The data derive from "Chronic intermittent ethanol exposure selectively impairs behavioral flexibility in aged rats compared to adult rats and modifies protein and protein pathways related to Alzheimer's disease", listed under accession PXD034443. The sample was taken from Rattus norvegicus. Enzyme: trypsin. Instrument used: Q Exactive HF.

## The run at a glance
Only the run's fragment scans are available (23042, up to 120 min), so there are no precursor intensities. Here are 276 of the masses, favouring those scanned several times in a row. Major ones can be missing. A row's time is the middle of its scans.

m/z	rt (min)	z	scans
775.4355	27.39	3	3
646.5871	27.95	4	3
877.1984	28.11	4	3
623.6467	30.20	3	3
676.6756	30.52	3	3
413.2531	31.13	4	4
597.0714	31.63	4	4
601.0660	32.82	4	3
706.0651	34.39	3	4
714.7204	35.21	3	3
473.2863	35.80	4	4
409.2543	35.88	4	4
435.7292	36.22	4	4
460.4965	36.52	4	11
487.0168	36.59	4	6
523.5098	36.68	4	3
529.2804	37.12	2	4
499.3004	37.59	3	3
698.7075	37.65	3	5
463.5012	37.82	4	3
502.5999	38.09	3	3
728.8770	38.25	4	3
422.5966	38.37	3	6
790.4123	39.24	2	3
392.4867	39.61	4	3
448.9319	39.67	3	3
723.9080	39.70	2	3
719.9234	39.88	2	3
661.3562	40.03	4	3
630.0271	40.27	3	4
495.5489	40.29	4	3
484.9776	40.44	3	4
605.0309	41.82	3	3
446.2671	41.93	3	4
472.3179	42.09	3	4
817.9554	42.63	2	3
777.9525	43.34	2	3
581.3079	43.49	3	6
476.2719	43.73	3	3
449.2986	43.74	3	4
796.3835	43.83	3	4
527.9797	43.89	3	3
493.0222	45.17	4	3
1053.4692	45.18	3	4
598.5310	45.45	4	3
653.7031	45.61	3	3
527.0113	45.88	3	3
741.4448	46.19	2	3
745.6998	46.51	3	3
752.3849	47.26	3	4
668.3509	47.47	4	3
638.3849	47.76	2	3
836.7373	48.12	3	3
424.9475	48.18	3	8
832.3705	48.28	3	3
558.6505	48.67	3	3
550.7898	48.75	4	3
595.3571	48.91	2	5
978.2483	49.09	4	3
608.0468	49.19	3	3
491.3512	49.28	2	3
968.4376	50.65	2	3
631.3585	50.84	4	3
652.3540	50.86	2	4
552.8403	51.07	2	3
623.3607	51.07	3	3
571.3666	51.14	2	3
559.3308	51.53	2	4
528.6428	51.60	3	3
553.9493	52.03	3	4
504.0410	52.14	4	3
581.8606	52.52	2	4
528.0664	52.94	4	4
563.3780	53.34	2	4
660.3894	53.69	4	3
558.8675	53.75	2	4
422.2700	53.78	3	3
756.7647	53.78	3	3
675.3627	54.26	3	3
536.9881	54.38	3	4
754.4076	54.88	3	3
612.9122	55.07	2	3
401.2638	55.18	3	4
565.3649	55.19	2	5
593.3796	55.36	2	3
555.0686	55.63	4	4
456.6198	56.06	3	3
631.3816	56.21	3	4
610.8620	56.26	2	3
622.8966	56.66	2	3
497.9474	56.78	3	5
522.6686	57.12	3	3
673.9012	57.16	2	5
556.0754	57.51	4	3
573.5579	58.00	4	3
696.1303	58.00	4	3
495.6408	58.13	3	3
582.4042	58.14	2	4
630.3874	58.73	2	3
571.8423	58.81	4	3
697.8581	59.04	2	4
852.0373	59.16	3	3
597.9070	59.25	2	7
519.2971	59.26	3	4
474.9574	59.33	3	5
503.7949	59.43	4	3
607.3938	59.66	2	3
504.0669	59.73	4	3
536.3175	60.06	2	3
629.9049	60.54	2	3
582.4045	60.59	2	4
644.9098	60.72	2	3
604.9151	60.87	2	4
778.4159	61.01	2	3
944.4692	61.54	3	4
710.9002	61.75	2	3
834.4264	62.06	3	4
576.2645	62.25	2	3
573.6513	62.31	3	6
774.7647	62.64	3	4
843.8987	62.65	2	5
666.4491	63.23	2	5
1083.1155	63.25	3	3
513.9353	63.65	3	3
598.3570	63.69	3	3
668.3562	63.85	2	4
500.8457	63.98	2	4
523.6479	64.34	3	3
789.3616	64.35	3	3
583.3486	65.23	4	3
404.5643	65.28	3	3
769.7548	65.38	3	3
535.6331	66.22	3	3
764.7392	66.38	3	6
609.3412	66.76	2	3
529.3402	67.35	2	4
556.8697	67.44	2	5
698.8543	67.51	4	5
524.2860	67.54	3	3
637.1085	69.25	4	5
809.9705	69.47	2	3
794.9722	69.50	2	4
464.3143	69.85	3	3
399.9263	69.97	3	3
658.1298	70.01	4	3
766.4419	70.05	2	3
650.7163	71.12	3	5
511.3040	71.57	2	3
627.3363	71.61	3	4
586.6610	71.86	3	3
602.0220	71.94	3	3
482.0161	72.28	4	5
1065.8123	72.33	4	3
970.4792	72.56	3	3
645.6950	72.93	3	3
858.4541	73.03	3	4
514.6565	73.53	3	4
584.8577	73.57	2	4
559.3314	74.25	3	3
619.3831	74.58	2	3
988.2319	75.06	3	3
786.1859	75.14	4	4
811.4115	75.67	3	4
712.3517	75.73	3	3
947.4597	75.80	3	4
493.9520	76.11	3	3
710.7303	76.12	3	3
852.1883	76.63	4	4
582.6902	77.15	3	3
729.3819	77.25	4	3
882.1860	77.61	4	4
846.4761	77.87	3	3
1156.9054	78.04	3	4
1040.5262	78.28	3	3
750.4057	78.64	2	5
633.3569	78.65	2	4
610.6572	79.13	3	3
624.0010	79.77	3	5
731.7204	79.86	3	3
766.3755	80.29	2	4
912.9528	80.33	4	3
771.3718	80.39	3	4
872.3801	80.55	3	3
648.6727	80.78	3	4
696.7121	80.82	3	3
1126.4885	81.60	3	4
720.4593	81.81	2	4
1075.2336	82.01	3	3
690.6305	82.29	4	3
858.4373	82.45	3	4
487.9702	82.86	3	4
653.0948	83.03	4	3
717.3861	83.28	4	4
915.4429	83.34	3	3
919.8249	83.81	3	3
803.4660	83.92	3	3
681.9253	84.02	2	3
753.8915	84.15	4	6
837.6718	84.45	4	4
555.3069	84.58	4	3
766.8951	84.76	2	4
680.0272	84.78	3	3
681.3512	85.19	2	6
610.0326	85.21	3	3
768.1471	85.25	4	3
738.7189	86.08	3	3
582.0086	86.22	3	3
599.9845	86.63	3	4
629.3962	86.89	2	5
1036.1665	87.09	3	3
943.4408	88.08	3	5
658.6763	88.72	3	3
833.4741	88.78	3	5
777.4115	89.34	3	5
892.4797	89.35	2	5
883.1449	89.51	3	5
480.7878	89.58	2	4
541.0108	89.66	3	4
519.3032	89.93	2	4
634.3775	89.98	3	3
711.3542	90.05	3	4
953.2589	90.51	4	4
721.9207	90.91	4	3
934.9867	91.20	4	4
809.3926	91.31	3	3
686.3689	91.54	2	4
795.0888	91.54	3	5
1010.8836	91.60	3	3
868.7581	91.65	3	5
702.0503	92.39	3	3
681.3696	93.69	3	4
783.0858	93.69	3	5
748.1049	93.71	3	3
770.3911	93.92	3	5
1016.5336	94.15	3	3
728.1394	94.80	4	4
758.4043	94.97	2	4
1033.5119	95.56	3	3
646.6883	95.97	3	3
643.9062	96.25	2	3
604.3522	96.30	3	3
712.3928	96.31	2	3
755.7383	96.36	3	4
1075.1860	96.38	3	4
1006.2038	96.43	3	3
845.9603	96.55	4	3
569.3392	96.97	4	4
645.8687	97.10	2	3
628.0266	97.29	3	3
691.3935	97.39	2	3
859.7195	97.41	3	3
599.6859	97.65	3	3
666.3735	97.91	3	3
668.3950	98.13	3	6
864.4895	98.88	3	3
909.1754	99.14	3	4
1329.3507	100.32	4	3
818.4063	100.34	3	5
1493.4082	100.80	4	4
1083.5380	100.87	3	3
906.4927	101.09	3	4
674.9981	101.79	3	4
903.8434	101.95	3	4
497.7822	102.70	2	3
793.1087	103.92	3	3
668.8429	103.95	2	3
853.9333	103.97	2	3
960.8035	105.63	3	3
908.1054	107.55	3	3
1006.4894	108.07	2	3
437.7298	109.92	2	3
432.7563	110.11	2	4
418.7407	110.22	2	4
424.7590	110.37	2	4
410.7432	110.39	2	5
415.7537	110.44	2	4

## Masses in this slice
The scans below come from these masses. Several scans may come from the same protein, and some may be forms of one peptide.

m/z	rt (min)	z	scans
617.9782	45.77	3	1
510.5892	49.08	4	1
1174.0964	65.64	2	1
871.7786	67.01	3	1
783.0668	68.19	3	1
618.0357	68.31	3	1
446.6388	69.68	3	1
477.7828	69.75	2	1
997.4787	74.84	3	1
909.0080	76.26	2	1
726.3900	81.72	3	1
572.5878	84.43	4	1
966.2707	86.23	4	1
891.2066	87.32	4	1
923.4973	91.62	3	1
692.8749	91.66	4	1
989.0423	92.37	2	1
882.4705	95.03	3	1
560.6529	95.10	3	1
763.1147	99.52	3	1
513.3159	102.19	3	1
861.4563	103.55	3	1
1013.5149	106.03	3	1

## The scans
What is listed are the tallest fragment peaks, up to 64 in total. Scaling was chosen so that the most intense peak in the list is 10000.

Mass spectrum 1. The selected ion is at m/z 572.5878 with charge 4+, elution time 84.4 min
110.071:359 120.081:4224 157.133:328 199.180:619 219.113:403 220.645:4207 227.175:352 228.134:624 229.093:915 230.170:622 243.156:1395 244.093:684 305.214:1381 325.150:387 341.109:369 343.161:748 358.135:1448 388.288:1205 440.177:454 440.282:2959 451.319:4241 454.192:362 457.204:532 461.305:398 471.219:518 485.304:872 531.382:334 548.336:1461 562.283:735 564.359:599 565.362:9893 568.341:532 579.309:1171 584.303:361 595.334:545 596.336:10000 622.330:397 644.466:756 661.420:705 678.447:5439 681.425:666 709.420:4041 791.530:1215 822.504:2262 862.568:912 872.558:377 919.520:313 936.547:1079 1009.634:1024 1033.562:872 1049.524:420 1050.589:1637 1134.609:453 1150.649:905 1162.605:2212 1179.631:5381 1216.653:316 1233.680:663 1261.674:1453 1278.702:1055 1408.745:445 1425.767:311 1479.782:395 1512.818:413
Candidate: [TMTpro]-YQILNNEVFAILNK[TMTpro]
ID confidence: firm, 99%
Identified fragments: 451.319 y1; 565.362 y2; 678.447 y3; 791.530 y4; 862.568 y5; 1009.634 y6; 596.336 b2; 709.420 b3; 822.504 b4; 936.547 b5; 1050.589 b6; 1179.631 b7; 1278.702 b8; 1425.767 b9; 548.336 y2-NH3; 661.420 y3-NH3; 579.309 b2-NH3; 919.520 b5-NH3; 1033.562 b6-NH3; 1162.605 b7-NH3; 1261.674 b8-NH3; 1408.745 b9-NH3; 1479.782 b10-NH3; 440.282 a1; 681.425 a3; 199.180 int. IL-CO; 219.113 int. FA; 227.175 int. IL; 228.134 int. LN; 229.093 int. NN; 244.093 int. NE; 325.150 int. NEV-H2O; 343.161 int. NEV; 358.135 int. NNE; 457.204 int. NNEV; 471.219 int. LNNE; 120.081 F immonium; 305.214 intact tag

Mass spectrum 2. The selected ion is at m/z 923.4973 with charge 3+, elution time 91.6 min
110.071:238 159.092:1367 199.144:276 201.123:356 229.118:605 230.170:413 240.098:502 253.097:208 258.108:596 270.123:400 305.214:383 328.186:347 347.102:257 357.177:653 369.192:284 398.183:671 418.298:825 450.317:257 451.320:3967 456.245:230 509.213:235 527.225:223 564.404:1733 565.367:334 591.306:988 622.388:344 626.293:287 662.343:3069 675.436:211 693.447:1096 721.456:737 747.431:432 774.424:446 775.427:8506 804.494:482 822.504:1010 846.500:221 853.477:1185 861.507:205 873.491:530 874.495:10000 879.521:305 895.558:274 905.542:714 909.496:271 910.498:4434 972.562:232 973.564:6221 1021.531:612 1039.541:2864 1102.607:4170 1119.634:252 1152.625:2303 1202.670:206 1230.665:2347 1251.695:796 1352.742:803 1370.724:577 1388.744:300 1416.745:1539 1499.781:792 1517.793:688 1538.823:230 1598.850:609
Candidate: [TMTpro]-GNDAIVVEQWTVIEGC[Carbamidomethyl]EIK[TMTpro]
ID confidence: firm, 99%
Identified fragments: 451.320 y1; 564.404 y2; 693.447 y3; 853.477 y4; 910.498 y5; 1039.541 y6; 1152.625 y7; 1251.695 y8; 1352.742 y9; 1538.823 y10; 591.306 b3; 662.343 b4; 775.427 b5; 874.495 b6; 973.564 b7; 1102.607 b8; 1230.665 b9; 1416.745 b10; 1517.793 b11; 675.436 y3-H2O; 1021.531 y6-H2O; 1499.781 b11-H2O; 1598.850 b12-H2O; 747.431 a5; 846.500 a6; 1202.670 a9; 1388.744 a10; 199.144 int. VV; 201.123 int. TV; 229.118 int. VE; 240.098 int. EQ-H2O; 258.108 int. EQ; 328.186 int. VVE; 347.102 int. EGC[Carbamidomethyl]; 357.177 int. VEQ; 456.245 int. VVEQ; 159.092 W immonium; 305.214 intact tag

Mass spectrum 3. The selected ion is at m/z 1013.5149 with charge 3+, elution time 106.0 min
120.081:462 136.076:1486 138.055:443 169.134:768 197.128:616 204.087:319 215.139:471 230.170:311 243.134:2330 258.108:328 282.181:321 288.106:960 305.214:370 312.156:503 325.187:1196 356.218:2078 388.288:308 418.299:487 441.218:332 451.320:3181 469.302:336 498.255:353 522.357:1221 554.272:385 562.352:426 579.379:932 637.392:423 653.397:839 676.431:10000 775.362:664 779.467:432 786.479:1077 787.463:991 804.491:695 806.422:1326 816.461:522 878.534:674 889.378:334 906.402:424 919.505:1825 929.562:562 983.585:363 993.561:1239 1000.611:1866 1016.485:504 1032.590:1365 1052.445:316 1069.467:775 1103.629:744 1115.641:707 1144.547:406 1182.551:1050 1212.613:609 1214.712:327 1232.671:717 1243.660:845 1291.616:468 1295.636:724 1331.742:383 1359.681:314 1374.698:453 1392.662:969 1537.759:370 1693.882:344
Candidate: [TMTpro]-IM[Oxidation]TLVDPNGQGTVTFQSFIDFMTR
ID confidence: good, 90%
Identified fragments: 554.272 y4; 1016.485 y8; 1144.547 y9; 1291.616 y10; 1392.662 y11; 418.299 b1; 779.467 b4; 878.534 b5; 993.561 b6; 929.562 b6-CH4SO; 1243.660 b9-H2O; 120.081 F immonium; 305.214 intact tag

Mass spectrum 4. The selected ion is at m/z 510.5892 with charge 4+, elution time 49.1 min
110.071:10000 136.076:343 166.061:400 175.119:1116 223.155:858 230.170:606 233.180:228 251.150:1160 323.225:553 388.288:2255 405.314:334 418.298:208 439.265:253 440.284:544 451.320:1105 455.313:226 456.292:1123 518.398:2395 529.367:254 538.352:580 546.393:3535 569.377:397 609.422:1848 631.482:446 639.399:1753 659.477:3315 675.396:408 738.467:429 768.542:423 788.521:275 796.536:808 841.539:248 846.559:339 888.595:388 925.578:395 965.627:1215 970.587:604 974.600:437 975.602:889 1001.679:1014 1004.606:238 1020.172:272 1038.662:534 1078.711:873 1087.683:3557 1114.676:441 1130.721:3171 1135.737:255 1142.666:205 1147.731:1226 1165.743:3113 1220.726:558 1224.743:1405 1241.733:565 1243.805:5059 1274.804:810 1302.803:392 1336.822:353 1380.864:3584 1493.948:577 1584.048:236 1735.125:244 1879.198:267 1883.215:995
Candidate: [TMTpro]-KLIHLEIK[TMTpro]PAIR
ID confidence: fair, 75%
Alternative assignments: K[TMTpro]LIHLEIK[TMTpro]PAIR [speculative, 20%]
Identified fragments for the leading candidate: 175.119 y1; 456.292 y4; 888.595 y5; 1001.679 y6; 1130.721 y7; 1243.805 y8; 1380.864 y9; 1493.948 y10; 546.393 b2; 659.477 b3; 796.536 b4; 455.313 b5²⁺; 1038.662 b6; 1584.048 b8; 439.265 y4-NH3; 738.467 y10-H2O²⁺; 529.367 b2-NH3; 1735.125 b10-NH3; 405.314 a1; 518.398 a2; 631.482 a3; 768.542 a4; 1020.172 precursor²⁺; 223.155 int. IH-CO; 251.150 int. IH; 788.521 int. LEIK[TMTpro]; 110.071 H immonium

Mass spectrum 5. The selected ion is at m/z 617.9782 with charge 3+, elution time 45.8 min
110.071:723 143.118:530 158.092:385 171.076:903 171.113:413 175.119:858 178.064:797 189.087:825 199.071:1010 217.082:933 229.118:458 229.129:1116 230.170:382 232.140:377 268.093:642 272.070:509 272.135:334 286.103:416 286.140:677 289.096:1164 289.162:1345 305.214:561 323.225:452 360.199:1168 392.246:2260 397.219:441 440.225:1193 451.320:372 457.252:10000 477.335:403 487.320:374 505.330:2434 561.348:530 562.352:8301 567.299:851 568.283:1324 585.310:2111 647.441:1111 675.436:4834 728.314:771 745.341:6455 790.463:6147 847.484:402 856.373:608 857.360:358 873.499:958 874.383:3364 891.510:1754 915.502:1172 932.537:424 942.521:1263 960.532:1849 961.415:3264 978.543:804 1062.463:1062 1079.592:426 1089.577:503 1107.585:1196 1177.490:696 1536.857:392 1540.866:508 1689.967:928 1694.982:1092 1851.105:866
Candidate: [TMTpro]-SIGLDTSEC[Carbamidomethyl]QPAGGR
ID confidence: firm, 99%
Identified fragments: 175.119 y1; 232.140 y2; 289.162 y3; 360.199 y4; 457.252 y5; 229.129 y5²⁺; 585.310 y6; 745.341 y7; 874.383 y8; 961.415 y9; 1062.463 y10; 1177.490 y11; 392.246 b1; 505.330 b2; 562.352 b3; 675.436 b4; 790.463 b5; 891.510 b6; 978.543 b7; 1107.585 b8; 158.092 y1-NH3; 272.135 y3-NH3; 440.225 y5-NH3; 568.283 y6-NH3; 728.314 y7-NH3; 856.373 y8-H2O; 857.360 y8-NH3; 487.320 b2-H2O; 873.499 b6-H2O; 960.532 b7-H2O; 1089.577 b8-H2O; 477.335 a2; 647.441 a4; 1079.592 a8; 143.118 int. IG-CO; 171.076 int. TS-H2O; 171.113 int. IG; 189.087 int. TS; 199.071 int. DT-H2O; 217.082 int. DT; 229.118 int. LD; 286.140 int. GLD; 289.096 int. C[Carbamidomethyl]Q; 305.214 intact tag

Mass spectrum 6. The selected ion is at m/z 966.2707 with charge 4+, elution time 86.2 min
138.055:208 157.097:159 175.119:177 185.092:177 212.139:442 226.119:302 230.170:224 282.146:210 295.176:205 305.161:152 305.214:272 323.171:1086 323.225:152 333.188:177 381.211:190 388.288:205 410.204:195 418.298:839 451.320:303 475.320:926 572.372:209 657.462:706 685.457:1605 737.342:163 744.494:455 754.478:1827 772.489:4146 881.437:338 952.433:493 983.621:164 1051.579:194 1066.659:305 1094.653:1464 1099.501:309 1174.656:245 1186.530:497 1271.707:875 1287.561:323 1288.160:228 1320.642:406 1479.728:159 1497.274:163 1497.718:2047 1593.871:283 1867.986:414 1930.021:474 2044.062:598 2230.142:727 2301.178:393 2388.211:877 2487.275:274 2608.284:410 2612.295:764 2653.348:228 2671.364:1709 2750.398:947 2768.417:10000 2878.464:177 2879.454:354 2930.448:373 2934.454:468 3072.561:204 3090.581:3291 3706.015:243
Candidate: [TMTpro]-LGPISPPQPPSVSAWNK[TMTpro]PLTSFGSATSSEGTR
ID confidence: firm, 99%
Identified fragments: 175.119 y1; 333.188 y3; 737.342 y7; 952.433 y10; 1099.501 y11; 1186.530 y12; 1497.718 y15; 1930.021 y16; 2044.062 y17; 2230.142 y18; 2301.178 y19; 2388.211 y20; 2487.275 y21; 2671.364 y23; 2768.417 y24; 1497.274 y26²⁺; 3090.581 y27; 418.298 b1; 475.320 b2; 572.372 b3; 685.457 b4; 772.489 b5; 1094.653 b8; 2653.348 y23-H2O; 2750.398 y24-H2O; 2878.464 y25-H2O; 2879.454 y25-NH3; 3072.561 y27-H2O; 754.478 b5-H2O; 657.462 a4; 744.494 a5; 1066.659 a8; 157.097 int. SP-CO; 185.092 int. SP; 226.119 int. PQ; 282.146 int. SPP; 323.171 int. PPQ; 381.211 int. PPSV; 410.204 int. SPPQ; 305.214 intact tag

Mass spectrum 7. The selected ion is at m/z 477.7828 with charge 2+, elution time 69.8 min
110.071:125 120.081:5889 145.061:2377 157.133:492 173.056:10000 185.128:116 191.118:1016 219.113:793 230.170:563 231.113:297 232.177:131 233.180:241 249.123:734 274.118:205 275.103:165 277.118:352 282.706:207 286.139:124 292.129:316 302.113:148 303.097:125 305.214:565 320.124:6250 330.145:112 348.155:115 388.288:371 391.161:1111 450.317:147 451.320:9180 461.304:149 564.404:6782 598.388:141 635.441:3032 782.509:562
Candidate: unknown

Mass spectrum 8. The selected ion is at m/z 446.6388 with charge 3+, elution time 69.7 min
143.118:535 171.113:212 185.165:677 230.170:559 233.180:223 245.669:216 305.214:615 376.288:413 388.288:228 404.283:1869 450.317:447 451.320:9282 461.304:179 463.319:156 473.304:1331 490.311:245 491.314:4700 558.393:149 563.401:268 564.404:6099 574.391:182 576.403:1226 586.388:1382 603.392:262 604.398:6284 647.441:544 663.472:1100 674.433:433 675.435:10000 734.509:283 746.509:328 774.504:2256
Candidate: [TMTpro]-VSIAVIK[TMTpro]
ID confidence: firm, 99%
Identified fragments: 451.320 y1; 564.404 y2; 663.472 y3; 734.509 y4; 404.283 b1; 491.314 b2; 604.398 b3; 675.435 b4; 774.504 b5; 473.304 b2-H2O; 586.388 b3-H2O; 376.288 a1; 463.319 a2; 576.403 a3; 647.441 a4; 746.509 a5; 143.118 int. AV-CO; 171.113 int. AV; 305.214 intact tag

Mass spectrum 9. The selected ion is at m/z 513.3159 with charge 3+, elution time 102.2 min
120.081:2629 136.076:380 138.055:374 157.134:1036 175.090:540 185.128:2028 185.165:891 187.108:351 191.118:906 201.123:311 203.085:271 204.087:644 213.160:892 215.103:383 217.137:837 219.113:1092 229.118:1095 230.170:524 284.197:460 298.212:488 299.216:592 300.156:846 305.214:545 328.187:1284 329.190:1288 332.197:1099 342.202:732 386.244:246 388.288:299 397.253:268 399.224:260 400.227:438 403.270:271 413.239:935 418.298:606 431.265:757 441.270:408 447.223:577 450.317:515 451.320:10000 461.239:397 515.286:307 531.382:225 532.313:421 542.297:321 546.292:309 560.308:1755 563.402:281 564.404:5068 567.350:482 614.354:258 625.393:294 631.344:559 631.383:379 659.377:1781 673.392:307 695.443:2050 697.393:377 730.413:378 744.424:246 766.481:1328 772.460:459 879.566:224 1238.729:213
Candidate: FALVEVIAMIK[TMTpro]
ID confidence: firm, 99%
Identified fragments: 451.320 y1; 564.404 y2; 695.443 y3; 766.481 y4; 879.566 y5; 219.113 b2; 332.197 b3; 431.265 b4; 560.308 b5; 659.377 b6; 772.460 b7; 542.297 b5-H2O; 191.118 a2; 403.270 a4; 532.313 a5; 631.383 a6; 157.134 int. AL-CO; 175.090 int. AM-CO; 185.128 int. AL; 185.165 int. LV-CO; 201.123 int. VE-CO; 203.085 int. AM; 213.160 int. LV; 229.118 int. VE; 284.197 int. ALV; 328.187 int. VEV; 342.202 int. LVE; 413.239 int. ALVE; 441.270 int. LVEV; 120.081 F immonium; 305.214 intact tag

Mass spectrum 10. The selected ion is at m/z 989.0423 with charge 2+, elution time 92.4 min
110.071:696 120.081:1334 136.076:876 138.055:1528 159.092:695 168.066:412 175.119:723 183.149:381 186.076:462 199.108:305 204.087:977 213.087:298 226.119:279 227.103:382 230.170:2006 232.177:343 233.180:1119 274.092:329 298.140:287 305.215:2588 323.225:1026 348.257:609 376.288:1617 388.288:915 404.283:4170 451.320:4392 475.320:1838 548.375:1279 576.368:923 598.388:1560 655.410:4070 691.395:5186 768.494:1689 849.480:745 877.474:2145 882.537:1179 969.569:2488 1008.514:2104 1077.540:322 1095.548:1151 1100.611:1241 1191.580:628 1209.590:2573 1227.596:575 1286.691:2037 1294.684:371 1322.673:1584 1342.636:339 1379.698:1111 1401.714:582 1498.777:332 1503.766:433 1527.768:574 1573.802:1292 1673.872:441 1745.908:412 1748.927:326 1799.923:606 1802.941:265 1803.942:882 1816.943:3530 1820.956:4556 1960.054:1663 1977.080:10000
Candidate: [TMTpro]-VATDWMSNLGFK[TMTpro]
ID confidence: firm, 99%
Identified fragments: 451.320 y1; 598.388 y2; 655.410 y3; 768.494 y4; 882.537 y5; 969.569 y6; 1100.611 y7; 1286.691 y8; 1401.714 y9; 1573.802 y11; 404.283 b1; 475.320 b2; 576.368 b3; 691.395 b4; 877.474 b5; 1008.514 b6; 1095.548 b7; 1209.590 b8; 1322.673 b9; 1379.698 b10; 1077.540 b7-H2O; 1191.580 b8-H2O; 376.288 a1; 548.375 a3; 849.480 a5; 1294.684 a9; 1977.080 precursor; 120.081 F immonium; 159.092 W immonium; 305.215 intact tag

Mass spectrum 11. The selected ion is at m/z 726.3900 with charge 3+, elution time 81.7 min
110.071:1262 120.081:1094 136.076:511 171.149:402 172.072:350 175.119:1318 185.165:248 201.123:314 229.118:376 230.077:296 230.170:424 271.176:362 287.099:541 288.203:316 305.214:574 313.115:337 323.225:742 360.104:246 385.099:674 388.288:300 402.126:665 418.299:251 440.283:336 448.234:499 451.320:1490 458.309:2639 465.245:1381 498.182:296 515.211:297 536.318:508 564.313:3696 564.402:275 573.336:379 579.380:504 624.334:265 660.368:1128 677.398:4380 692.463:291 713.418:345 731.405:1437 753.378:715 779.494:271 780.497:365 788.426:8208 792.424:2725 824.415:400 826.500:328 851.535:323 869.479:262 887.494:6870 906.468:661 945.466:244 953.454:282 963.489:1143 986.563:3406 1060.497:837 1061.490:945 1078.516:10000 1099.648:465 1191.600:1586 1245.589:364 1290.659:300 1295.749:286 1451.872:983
Candidate: [TMTpro]-C[Carbamidomethyl]VLDNGDIVVGASDGIIR
ID confidence: firm, 99%
Identified fragments: 175.119 y1; 288.203 y2; 458.309 y4; 573.336 y5; 660.368 y6; 731.405 y7; 788.426 y8; 887.494 y9; 986.563 y10; 1099.648 y11; 465.245 b1; 564.313 b2; 677.398 b3; 792.424 b4; 906.468 b5; 963.489 b6; 1078.516 b7; 1191.600 b8; 1290.659 b9; 271.176 y2-NH3; 869.479 y9-H2O; 1060.497 b7-H2O; 1061.490 b7-NH3; 536.318 a2; 172.072 int. NG; 201.123 int. LD-CO; 229.118 int. LD; 230.077 int. DN; 287.099 int. DNG; 402.126 int. DNGD; 305.214 intact tag

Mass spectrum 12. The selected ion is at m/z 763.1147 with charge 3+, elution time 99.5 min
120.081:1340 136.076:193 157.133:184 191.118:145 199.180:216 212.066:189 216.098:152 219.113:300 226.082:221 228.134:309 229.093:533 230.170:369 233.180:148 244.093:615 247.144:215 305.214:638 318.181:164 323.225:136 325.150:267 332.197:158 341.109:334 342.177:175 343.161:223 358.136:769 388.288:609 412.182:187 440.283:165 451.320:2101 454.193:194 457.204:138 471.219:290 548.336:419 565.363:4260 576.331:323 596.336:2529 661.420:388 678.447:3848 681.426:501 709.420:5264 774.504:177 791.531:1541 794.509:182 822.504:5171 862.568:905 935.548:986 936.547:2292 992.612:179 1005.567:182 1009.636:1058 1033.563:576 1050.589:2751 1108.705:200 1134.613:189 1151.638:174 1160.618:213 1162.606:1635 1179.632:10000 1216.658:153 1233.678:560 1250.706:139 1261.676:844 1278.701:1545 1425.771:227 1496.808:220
The same neutral mass as scan 1, at another charge, but 15 min later. The peaks in common include that scan's b8, b9, y1, y2, y3, y4, y5 and y6.
Candidate: [TMTpro]-YQILNNEVFAILNK[TMTpro]
ID confidence: firm, 99%
Identified fragments: 451.320 y1; 565.363 y2; 678.447 y3; 791.531 y4; 862.568 y5; 1009.636 y6; 1108.705 y7; 596.336 b2; 709.420 b3; 822.504 b4; 936.547 b5; 1050.589 b6; 1179.632 b7; 1278.701 b8; 1425.771 b9; 1496.808 b10; 548.336 y2-NH3; 661.420 y3-NH3; 774.504 y4-NH3; 992.612 y6-NH3; 1033.563 b6-NH3; 1162.606 b7-NH3; 1261.676 b8-NH3; 440.283 a1; 681.426 a3; 794.509 a4; 1151.638 a7; 1250.706 a8; 191.118 int. FA-CO; 216.098 int. NE-CO; 219.113 int. FA; 226.082 int. NE-H2O; 228.134 int. LN; 229.093 int. NN; 244.093 int. NE; 247.144 int. VF; 318.181 int. VFA; 325.150 int. NEV-H2O; 332.197 int. FAI; 342.177 int. LNN; 343.161 int. NEV; 358.136 int. NNE; 457.204 int. NNEV; 471.219 int. LNNE; 120.081 F immonium; 136.076 Y immonium; 305.214 intact tag

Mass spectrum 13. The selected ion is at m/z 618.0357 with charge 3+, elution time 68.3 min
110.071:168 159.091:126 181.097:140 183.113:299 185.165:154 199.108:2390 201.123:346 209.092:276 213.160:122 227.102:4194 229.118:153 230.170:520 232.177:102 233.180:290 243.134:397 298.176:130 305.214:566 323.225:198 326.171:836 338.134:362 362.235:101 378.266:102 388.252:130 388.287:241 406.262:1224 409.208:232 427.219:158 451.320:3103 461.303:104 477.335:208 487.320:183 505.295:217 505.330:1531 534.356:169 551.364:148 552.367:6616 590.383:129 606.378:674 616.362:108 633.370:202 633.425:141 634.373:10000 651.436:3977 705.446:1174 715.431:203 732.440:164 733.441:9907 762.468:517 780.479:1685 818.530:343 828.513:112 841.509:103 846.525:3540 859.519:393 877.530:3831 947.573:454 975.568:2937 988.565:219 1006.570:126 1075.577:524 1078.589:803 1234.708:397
Candidate: [TMTpro]-TVEVLEPEVTK[TMTpro]
ID confidence: firm, 99%
Identified fragments: 451.320 y1; 552.367 y2; 651.436 y3; 780.479 y4; 877.530 y5; 1006.570 y6; 406.262 b1; 505.330 b2; 634.373 b3; 733.441 b4; 846.525 b5; 975.568 b6; 534.356 y2-H2O; 633.425 y3-H2O; 762.468 y4-H2O; 859.519 y5-H2O; 988.565 y6-H2O; 487.320 b2-H2O; 616.362 b3-H2O; 715.431 b4-H2O; 828.513 b5-H2O; 378.266 a1; 477.335 a2; 606.378 a3; 705.446 a4; 818.530 a5; 947.573 a6; 183.113 int. VT-H2O; 185.165 int. VL-CO; 199.108 int. EP-CO; 201.123 int. VT; 209.092 int. EP-H2O; 213.160 int. VL; 227.102 int. EP; 229.118 int. VE; 243.134 int. LE; 326.171 int. PEV; 427.219 int. PEVT; 305.214 intact tag

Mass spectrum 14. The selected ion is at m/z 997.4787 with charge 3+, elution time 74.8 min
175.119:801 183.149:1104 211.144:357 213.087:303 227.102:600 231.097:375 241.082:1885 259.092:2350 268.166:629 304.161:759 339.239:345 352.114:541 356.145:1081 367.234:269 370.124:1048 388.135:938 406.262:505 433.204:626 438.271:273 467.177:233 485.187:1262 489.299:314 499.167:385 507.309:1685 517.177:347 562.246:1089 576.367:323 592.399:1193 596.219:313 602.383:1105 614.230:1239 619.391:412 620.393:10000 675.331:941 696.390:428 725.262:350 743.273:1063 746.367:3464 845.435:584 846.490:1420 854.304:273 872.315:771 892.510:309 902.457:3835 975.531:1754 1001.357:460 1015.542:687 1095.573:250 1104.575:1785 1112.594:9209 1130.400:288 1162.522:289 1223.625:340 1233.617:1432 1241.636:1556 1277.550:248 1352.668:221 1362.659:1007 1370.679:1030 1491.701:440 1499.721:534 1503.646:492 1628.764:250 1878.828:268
Candidate: [TMTpro]-TTIPEEEEEEEEEPIGVAIEEER
ID confidence: firm, 99%
Identified fragments: 175.119 y1; 304.161 y2; 433.204 y3; 562.246 y4; 675.331 y5; 746.367 y6; 845.435 y7; 902.457 y8; 1015.542 y9; 1112.594 y10; 1241.636 y11; 1370.679 y12; 1499.721 y13; 1628.764 y14; 406.262 b1; 507.309 b2; 620.393 b3; 846.490 b5; 975.531 b6; 1104.575 b7; 1233.617 b8; 1362.659 b9; 1491.701 b10; 1878.828 b13; 1095.573 y10-NH3; 1223.625 y11-H2O; 1352.668 y12-H2O; 489.299 b2-H2O; 602.383 b3-H2O; 592.399 a3; 183.149 int. IP-CO; 211.144 int. IP; 227.102 int. PE; 231.097 int. EE-CO; 241.082 int. EE-H2O; 259.092 int. EE; 268.166 int. PIG; 356.145 int. PEE; 367.234 int. PIGV; 370.124 int. EEE-H2O; 388.135 int. EEE; 438.271 int. PIGVA; 485.187 int. PEEE; 517.177 int. EEEE; 614.230 int. PEEEE; 743.273 int. PEEEEE

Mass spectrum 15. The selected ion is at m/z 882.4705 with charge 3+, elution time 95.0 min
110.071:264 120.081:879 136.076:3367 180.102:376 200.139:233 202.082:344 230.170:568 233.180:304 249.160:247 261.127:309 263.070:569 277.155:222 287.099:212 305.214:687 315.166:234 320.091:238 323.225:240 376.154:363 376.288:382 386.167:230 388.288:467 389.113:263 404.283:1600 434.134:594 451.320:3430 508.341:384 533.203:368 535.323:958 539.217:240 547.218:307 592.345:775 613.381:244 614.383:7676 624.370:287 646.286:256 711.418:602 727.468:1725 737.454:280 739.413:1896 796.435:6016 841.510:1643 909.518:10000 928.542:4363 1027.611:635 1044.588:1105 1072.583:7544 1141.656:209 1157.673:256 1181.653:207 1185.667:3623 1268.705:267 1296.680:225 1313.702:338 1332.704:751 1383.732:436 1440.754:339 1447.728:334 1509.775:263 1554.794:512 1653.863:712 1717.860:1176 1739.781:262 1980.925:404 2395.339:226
Candidate: [TMTpro]-VMGFGLYLM[Oxidation]DGNVSNIYK[TMTpro]
ID confidence: firm, 99%
Identified fragments: 451.320 y1; 614.383 y2; 727.468 y3; 841.510 y4; 928.542 y5; 1027.611 y6; 1141.656 y7; 1313.702 y9; 404.283 b1; 535.323 b2; 592.345 b3; 739.413 b4; 796.435 b5; 909.518 b6; 1072.583 b7; 1185.667 b8; 1332.704 b9; 1447.728 b10; 1717.860 b13; 1181.653 y8-NH3; 1296.680 y9-NH3; 1268.705 b9-CH4SO; 1383.732 b10-CH4SO; 1440.754 b11-CH4SO; 1554.794 b12-CH4SO; 1653.863 b13-CH4SO; 376.288 a1; 711.418 a4; 1044.588 a7; 1157.673 a8; 202.082 int. SN; 249.160 int. LY-CO; 261.127 int. LM[Oxidation]; 263.070 int. M[Oxidation]D; 277.155 int. LY; 287.099 int. DGN; 315.166 int. SNI; 320.091 int. M[Oxidation]DG; 376.154 int. LM[Oxidation]D; 386.167 int. DGNV; 434.134 int. M[Oxidation]DGN; 539.217 int. YLM[Oxidation]D; 120.081 F immonium; 136.076 Y immonium; 305.214 intact tag

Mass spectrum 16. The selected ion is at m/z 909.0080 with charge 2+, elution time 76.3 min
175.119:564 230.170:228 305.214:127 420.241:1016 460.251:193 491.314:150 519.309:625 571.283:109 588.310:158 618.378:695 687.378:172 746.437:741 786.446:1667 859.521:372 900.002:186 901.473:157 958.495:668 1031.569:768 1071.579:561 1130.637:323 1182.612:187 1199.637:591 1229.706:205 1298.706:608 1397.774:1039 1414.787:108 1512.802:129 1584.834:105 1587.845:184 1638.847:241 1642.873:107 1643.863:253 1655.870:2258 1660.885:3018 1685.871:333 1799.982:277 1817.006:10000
Candidate: [TMTpro]-DVVQLGDVVQGVER
ID confidence: firm, 99%
Identified fragments: 175.119 y1; 460.251 y4; 588.310 y5; 687.378 y6; 786.446 y7; 901.473 y8; 958.495 y9; 1071.579 y10; 1199.637 y11; 1298.706 y12; 1397.774 y13; 420.241 b1; 519.309 b2; 618.378 b3; 746.437 b4; 859.521 b5; 1031.569 b7; 1130.637 b8; 1229.706 b9; 1414.787 b11; 571.283 y5-NH3; 1182.612 y11-NH3; 491.314 a2; 900.002 precursor-H2O²⁺; 1817.006 precursor; 305.214 intact tag

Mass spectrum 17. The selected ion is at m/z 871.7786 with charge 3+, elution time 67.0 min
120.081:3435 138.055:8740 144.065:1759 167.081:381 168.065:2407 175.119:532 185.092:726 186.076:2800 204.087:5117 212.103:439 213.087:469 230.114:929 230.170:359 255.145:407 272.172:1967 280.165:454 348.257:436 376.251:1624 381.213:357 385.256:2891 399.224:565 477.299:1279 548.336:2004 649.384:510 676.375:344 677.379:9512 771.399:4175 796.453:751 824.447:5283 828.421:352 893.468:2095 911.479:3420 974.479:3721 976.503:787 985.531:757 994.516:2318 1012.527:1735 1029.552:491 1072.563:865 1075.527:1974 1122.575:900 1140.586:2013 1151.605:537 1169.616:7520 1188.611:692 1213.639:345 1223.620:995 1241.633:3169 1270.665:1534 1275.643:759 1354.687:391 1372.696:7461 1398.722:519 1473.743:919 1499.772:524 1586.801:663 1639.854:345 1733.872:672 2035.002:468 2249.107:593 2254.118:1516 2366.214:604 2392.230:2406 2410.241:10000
Candidate: [TMTpro]-ATAEFSTQTPSLTPSSDIPR and O-linked sugar of composition HexNAc1 (+203.079 Da), position not fixed by the fragments
ID confidence: good, 90%
Identified fragments: 175.119 y1; 272.172 y2; 385.256 y3; 771.399 y7; 985.531 y9; 1072.563 y10; 1169.616 y11; 1270.665 y12; 1398.722 y13; 1499.772 y14; 1586.801 y15; 1733.872 y16; 2035.002 y19; 376.251 b1; 477.299 b2; 548.336 b3; 677.379 b4; 824.447 b5; 911.479 b6; 1012.527 b7; 1140.586 b8; 1241.633 b9; 1639.854 b13; 255.145 y2-NH3; 1151.605 y11-H2O; 893.468 b6-H2O; 994.516 b7-H2O; 1122.575 b8-H2O; 1223.620 b9-H2O; 348.257 a1; 649.384 a4; 796.453 a5; 1213.639 a9; 138.055 HexNAc fragment oxonium; 144.065 HexNAc fragment oxonium; 168.065 HexNAc-2H2O oxonium; 186.076 HexNAc-H2O oxonium; 204.087 HexNAc oxonium; 2410.241 Y0; 167.081 int. PS-H2O; 185.092 int. PS; 212.103 int. TQ-H2O; 230.114 int. TQ; 399.224 int. TPSL; 120.081 F immonium

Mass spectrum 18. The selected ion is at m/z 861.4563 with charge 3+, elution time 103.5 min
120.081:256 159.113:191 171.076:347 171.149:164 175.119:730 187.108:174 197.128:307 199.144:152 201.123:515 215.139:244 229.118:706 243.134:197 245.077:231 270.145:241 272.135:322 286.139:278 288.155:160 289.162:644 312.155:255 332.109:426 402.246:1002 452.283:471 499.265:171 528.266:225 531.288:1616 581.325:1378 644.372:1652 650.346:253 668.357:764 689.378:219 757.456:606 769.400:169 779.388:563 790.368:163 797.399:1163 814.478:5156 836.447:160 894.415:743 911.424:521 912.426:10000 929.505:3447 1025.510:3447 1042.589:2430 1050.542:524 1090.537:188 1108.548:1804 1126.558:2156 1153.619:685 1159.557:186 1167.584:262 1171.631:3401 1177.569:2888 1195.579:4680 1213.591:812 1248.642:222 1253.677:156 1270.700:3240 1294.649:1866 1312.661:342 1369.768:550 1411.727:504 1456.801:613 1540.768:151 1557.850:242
Candidate: [TMTpro]-FESEDLTSVVELDGLLEINR
ID confidence: firm, 99%
Identified fragments: 175.119 y1; 289.162 y2; 402.246 y3; 531.288 y4; 644.372 y5; 757.456 y6; 814.478 y7; 929.505 y8; 1042.589 y9; 1171.631 y10; 1270.700 y11; 1369.768 y12; 1456.801 y13; 1557.850 y14; 452.283 b1; 581.325 b2; 668.357 b3; 797.399 b4; 912.426 b5; 1025.510 b6; 1126.558 b7; 1213.591 b8; 1312.661 b9; 1411.727 b10; 1540.768 b11; 272.135 y2-NH3; 1153.619 y10-H2O; 1253.677 y11-NH3; 650.346 b3-H2O; 779.388 b4-H2O; 894.415 b5-H2O; 1108.548 b7-H2O; 1195.579 b8-H2O; 1294.649 b9-H2O; 769.400 a4; 159.113 int. SV-CO; 171.149 int. VV-CO; 187.108 int. SV; 197.128 int. LT-H2O; 199.144 int. VV; 201.123 int. DL-CO; 215.139 int. LT; 229.118 int. DL; 243.134 int. EL; 245.077 int. ED; 270.145 int. TSV-H2O; 286.139 int. LDG; 288.155 int. TSV; 332.109 int. SED; 120.081 F immonium

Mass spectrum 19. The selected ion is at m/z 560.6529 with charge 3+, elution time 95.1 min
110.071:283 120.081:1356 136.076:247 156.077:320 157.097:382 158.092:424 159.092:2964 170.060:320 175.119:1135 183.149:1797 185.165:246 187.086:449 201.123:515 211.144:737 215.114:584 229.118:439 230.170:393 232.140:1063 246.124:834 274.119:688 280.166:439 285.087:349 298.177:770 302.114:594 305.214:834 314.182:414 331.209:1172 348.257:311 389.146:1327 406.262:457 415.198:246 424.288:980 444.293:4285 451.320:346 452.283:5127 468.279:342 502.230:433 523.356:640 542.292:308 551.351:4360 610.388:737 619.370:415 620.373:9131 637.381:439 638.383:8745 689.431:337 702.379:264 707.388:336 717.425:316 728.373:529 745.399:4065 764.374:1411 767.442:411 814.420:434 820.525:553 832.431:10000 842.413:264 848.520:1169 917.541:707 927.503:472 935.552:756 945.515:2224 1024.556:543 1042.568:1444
Candidate: [TMTpro]-FVSPLSWDLVGR
ID confidence: firm, 99%
Identified fragments: 175.119 y1; 232.140 y2; 331.209 y3; 444.293 y4; 280.166 y5²⁺; 745.399 y6; 832.431 y7; 945.515 y8; 1042.568 y9; 452.283 b1; 551.351 b2; 638.383 b3; 848.520 b5; 935.552 b6; 158.092 y1-NH3; 215.114 y2-NH3; 314.182 y3-NH3; 542.292 y5-NH3; 728.373 y6-NH3; 814.420 y7-H2O; 927.503 y8-H2O; 1024.556 y9-H2O; 620.373 b3-H2O; 717.425 b4-H2O; 917.541 b6-H2O; 424.288 a1; 523.356 a2; 610.388 a3; 820.525 a5; 157.097 int. VG; 183.149 int. PL-CO; 201.123 int. LS; 211.144 int. PL; 229.118 int. DL; 246.124 int. SW-CO; 274.119 int. SW; 298.177 int. SPL; 302.114 int. WD; 389.146 int. SWD; 415.198 int. WDL; 502.230 int. LSWD; 120.081 F immonium; 159.092 W immonium; 305.214 intact tag

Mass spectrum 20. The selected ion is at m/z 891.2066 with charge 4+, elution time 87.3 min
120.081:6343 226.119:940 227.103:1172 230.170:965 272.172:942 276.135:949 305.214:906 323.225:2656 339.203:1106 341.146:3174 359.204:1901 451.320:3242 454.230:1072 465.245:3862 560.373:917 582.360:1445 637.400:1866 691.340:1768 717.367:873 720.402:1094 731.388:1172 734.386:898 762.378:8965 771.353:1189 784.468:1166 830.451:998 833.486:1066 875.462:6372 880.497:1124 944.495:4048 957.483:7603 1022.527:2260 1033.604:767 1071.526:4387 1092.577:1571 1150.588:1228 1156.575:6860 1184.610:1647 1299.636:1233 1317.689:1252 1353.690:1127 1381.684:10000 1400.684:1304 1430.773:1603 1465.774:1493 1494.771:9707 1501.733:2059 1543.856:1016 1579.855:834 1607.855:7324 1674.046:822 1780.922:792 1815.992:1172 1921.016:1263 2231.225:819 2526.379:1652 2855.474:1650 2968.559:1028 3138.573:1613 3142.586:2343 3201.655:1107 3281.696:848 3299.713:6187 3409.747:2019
Candidate: [TMTpro]-M[Oxidation]QHLNPDPQLIPDQITTDINPEC[Carbamidomethyl]LVSPR
ID confidence: firm, 99%
Identified fragments: 272.172 y2; 359.204 y3; 731.388 y6; 957.483 y8; 1071.526 y9; 1184.610 y10; 1299.636 y11; 1400.684 y12; 1501.733 y13; 717.367 b3; 830.451 b4; 944.495 b5; 1156.575 b7; 1381.684 b9; 691.340 b9²⁺; 1494.771 b10; 1607.855 b11; 880.497 b5-CH4SO; 1092.577 b7-CH4SO; 1317.689 b9-CH4SO; 1430.773 b10-CH4SO; 1543.856 b11-CH4SO; 1022.527 b15-NH3²⁺; 1353.690 a9; 1579.855 a11; 226.119 int. PQ; 227.103 int. PE; 339.203 int. PQL; 341.146 int. DPQ; 454.230 int. DPQL; 305.214 intact tag

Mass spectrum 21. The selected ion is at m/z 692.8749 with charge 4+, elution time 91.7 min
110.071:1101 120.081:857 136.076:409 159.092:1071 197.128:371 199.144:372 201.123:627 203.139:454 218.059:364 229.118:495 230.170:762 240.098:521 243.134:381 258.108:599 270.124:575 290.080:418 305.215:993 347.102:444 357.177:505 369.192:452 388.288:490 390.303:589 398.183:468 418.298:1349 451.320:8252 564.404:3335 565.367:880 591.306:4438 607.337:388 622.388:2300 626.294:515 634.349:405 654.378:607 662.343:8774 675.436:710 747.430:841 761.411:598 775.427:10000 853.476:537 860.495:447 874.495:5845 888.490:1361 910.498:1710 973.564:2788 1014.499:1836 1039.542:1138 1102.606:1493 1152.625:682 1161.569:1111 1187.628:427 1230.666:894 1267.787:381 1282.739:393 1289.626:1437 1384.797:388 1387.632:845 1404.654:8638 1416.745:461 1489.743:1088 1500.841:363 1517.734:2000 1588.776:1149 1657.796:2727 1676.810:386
Same neutral mass as scan 2, in a different charge state and at about the same time. Recurring here: scan 2's b9, b10, y1, y2, y4, y5, y6 and y7.
Candidate: [TMTpro]-GNDAIVVEQWTVIEGC[Carbamidomethyl]EIK[TMTpro]
ID confidence: firm, 99%
Identified fragments: 451.320 y1; 564.404 y2; 853.476 y4; 910.498 y5; 1039.542 y6; 1152.625 y7; 591.306 b3; 662.343 b4; 775.427 b5; 874.495 b6; 973.564 b7; 1102.606 b8; 1230.666 b9; 1416.745 b10; 675.436 y3-H2O; 634.349 a4; 747.430 a5; 199.144 int. VV; 201.123 int. TV; 218.059 int. GC[Carbamidomethyl]; 229.118 int. VE; 240.098 int. EQ-H2O; 243.134 int. IE; 258.108 int. EQ; 290.080 int. C[Carbamidomethyl]E; 347.102 int. EGC[Carbamidomethyl]; 357.177 int. VEQ; 159.092 W immonium; 305.215 intact tag

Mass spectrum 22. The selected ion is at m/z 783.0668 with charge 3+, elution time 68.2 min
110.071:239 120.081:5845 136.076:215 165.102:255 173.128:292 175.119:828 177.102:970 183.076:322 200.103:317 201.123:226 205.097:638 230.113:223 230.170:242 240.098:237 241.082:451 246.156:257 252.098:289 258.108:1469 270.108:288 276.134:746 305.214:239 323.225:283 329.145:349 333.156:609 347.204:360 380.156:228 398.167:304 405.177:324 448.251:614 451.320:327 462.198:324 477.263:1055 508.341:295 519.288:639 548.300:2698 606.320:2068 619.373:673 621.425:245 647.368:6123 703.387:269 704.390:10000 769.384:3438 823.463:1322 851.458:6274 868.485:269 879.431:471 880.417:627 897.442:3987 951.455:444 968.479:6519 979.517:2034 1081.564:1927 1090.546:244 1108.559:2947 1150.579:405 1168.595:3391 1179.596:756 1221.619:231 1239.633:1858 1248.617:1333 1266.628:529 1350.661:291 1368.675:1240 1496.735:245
Candidate: [TMTpro]-GDAVGFQEASLAQYSATTAR
ID confidence: firm, 99%
Identified fragments: 175.119 y1; 246.156 y2; 347.204 y3; 448.251 y4; 519.288 y5; 606.320 y6; 769.384 y7; 897.442 y8; 968.479 y9; 1081.564 y10; 1168.595 y11; 1239.633 y12; 1368.675 y13; 1496.735 y14; 477.263 b2; 548.300 b3; 647.368 b4; 704.390 b5; 851.458 b6; 979.517 b7; 1108.559 b8; 1179.596 b9; 1266.628 b10; 165.102 y3-H2O²⁺; 879.431 y8-H2O; 880.417 y8-NH3; 951.455 y9-NH3; 1150.579 y11-H2O; 1221.619 y12-H2O; 1350.661 y13-H2O; 1090.546 b8-H2O; 1248.617 b10-H2O; 619.373 a4; 823.463 a6; 173.128 int. SL-CO; 177.102 int. GF-CO; 200.103 int. AQ; 201.123 int. SL; 205.097 int. GF; 230.113 int. QE-CO; 240.098 int. QE-H2O; 258.108 int. QE; 276.134 int. FQ; 329.145 int. QEA; 333.156 int. GFQ; 405.177 int. FQE; 462.198 int. GFQE; 120.081 F immonium; 136.076 Y immonium; 305.214 intact tag

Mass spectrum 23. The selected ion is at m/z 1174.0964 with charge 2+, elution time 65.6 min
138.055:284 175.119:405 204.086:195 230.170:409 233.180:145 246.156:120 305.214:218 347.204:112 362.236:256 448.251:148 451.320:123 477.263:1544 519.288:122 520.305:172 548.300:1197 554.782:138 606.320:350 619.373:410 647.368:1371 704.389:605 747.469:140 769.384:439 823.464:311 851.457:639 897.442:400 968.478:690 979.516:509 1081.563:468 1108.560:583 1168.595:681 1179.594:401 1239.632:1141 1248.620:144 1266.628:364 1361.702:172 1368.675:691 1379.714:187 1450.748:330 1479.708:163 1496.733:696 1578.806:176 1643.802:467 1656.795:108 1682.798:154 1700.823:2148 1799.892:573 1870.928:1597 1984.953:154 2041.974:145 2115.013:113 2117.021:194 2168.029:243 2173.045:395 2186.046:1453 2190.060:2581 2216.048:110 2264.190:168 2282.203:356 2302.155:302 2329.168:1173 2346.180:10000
Same neutral mass as scan 22, at another charge, but 3 min earlier. Shared peaks include scan 22's y7, y8, y9, y10, y11, y12, y13 and y14.
Candidate: [TMTpro]-GDAVGFQEASLAQYSATTAR
ID confidence: firm, 99%
Identified fragments: 175.119 y1; 246.156 y2; 347.204 y3; 448.251 y4; 519.288 y5; 606.320 y6; 769.384 y7; 897.442 y8; 968.478 y9; 1081.563 y10; 1168.595 y11; 1239.632 y12; 1368.675 y13; 1496.733 y14; 1643.802 y15; 1700.823 y16; 1799.892 y17; 1870.928 y18; 362.236 b1; 477.263 b2; 548.300 b3; 647.368 b4; 704.389 b5; 851.457 b6; 979.516 b7; 1108.560 b8; 1179.594 b9; 1266.628 b10; 1379.714 b11; 1450.748 b12; 1578.806 b13; 1479.708 y14-NH3; 1682.798 y16-H2O; 1248.620 b10-H2O; 1361.702 b11-H2O; 520.305 a3; 619.373 a4; 823.464 a6; 305.214 intact tag

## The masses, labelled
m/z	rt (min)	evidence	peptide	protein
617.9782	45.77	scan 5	[TMTpro]-SIGLDTSEC[Carbamidomethyl]QPAGGR	Rftn2
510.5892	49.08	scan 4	[TMTpro]-KLIHLEIK[TMTpro]PAIR (site uncertain)	Map2k1
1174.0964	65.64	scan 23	[TMTpro]-GDAVGFQEASLAQYSATTAR	Bsn
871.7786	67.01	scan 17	[TMTpro]-ATAEFSTQTPSLTPSSDIPR, carrying O-linked sugar of composition HexNAc1 (+203.079 Da) at an undetermined site	Bsn
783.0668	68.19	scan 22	[TMTpro]-GDAVGFQEASLAQYSATTAR	Bsn
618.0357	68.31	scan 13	[TMTpro]-TVEVLEPEVTK[TMTpro]	Cyfip2
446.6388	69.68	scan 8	[TMTpro]-VSIAVIK[TMTpro]	Map2k1
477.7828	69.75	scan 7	unlabelled	-
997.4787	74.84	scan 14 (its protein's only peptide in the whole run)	[TMTpro]-TTIPEEEEEEEEEPIGVAIEEER	Lmnb1 (rests on one peptide)
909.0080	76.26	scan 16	[TMTpro]-DVVQLGDVVQGVER	Sirt3
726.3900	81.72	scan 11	[TMTpro]-C[Carbamidomethyl]VLDNGDIVVGASDGIIR	Plaa
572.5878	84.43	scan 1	[TMTpro]-YQILNNEVFAILNK[TMTpro]	Cyfip2
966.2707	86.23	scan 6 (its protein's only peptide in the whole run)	[TMTpro]-LGPISPPQPPSVSAWNK[TMTpro]PLTSFGSATSSEGTR	Prrc2c (rests on one peptide)
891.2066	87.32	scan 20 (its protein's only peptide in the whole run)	[TMTpro]-M[Oxidation]QHLNPDPQLIPDQITTDINPEC[Carbamidomethyl]LVSPR	Fermt2 (rests on one peptide)
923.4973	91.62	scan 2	[TMTpro]-GNDAIVVEQWTVIEGC[Carbamidomethyl]EIK[TMTpro]	Rftn2
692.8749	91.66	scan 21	[TMTpro]-GNDAIVVEQWTVIEGC[Carbamidomethyl]EIK[TMTpro]	Rftn2
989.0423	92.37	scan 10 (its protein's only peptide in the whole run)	[TMTpro]-VATDWMSNLGFK[TMTpro]	Fmnl1 (rests on one peptide)
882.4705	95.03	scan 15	[TMTpro]-VMGFGLYLM[Oxidation]DGNVSNIYK[TMTpro]	Cyfip2
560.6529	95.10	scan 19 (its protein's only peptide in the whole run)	[TMTpro]-FVSPLSWDLVGR	Abca1 (rests on one peptide)
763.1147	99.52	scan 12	[TMTpro]-YQILNNEVFAILNK[TMTpro]	Cyfip2
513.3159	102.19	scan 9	FALVEVIAMIK[TMTpro]	a variant or close relative of Cyfip2
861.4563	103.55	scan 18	[TMTpro]-FESEDLTSVVELDGLLEINR	a variant or close relative of Cyfip2
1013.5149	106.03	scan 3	[TMTpro]-IM[Oxidation]TLVDPNGQGTVTFQSFIDFMTR	Actn2

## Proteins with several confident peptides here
- Scans 1, 9, 12, 13, 15 and 18: 5 peptides of Cytoplasmic FMR1-interacting protein (Cyfip2, A0A0G2JT63) or of its close relatives.
- Scans 2, 5 and 21: 2 peptides of Raftlin family member 2 (Rftn2, A0ABK0LKZ9). These scans cover residues 332-350 and 425-439 of its 506 residues.
- Scans 4 and 8: 2 peptides of Dual specificity mitogen-activated protein kinase kinase 1 (Map2k1, Q01986). These scans cover residues 97-108 and 169-175 of its 393 residues.
- Scans 17, 22 and 23: 2 peptides of Protein bassoon (Bsn, O88778). These scans cover residues 1493-1512 and 2070-2089 of its 3938 residues.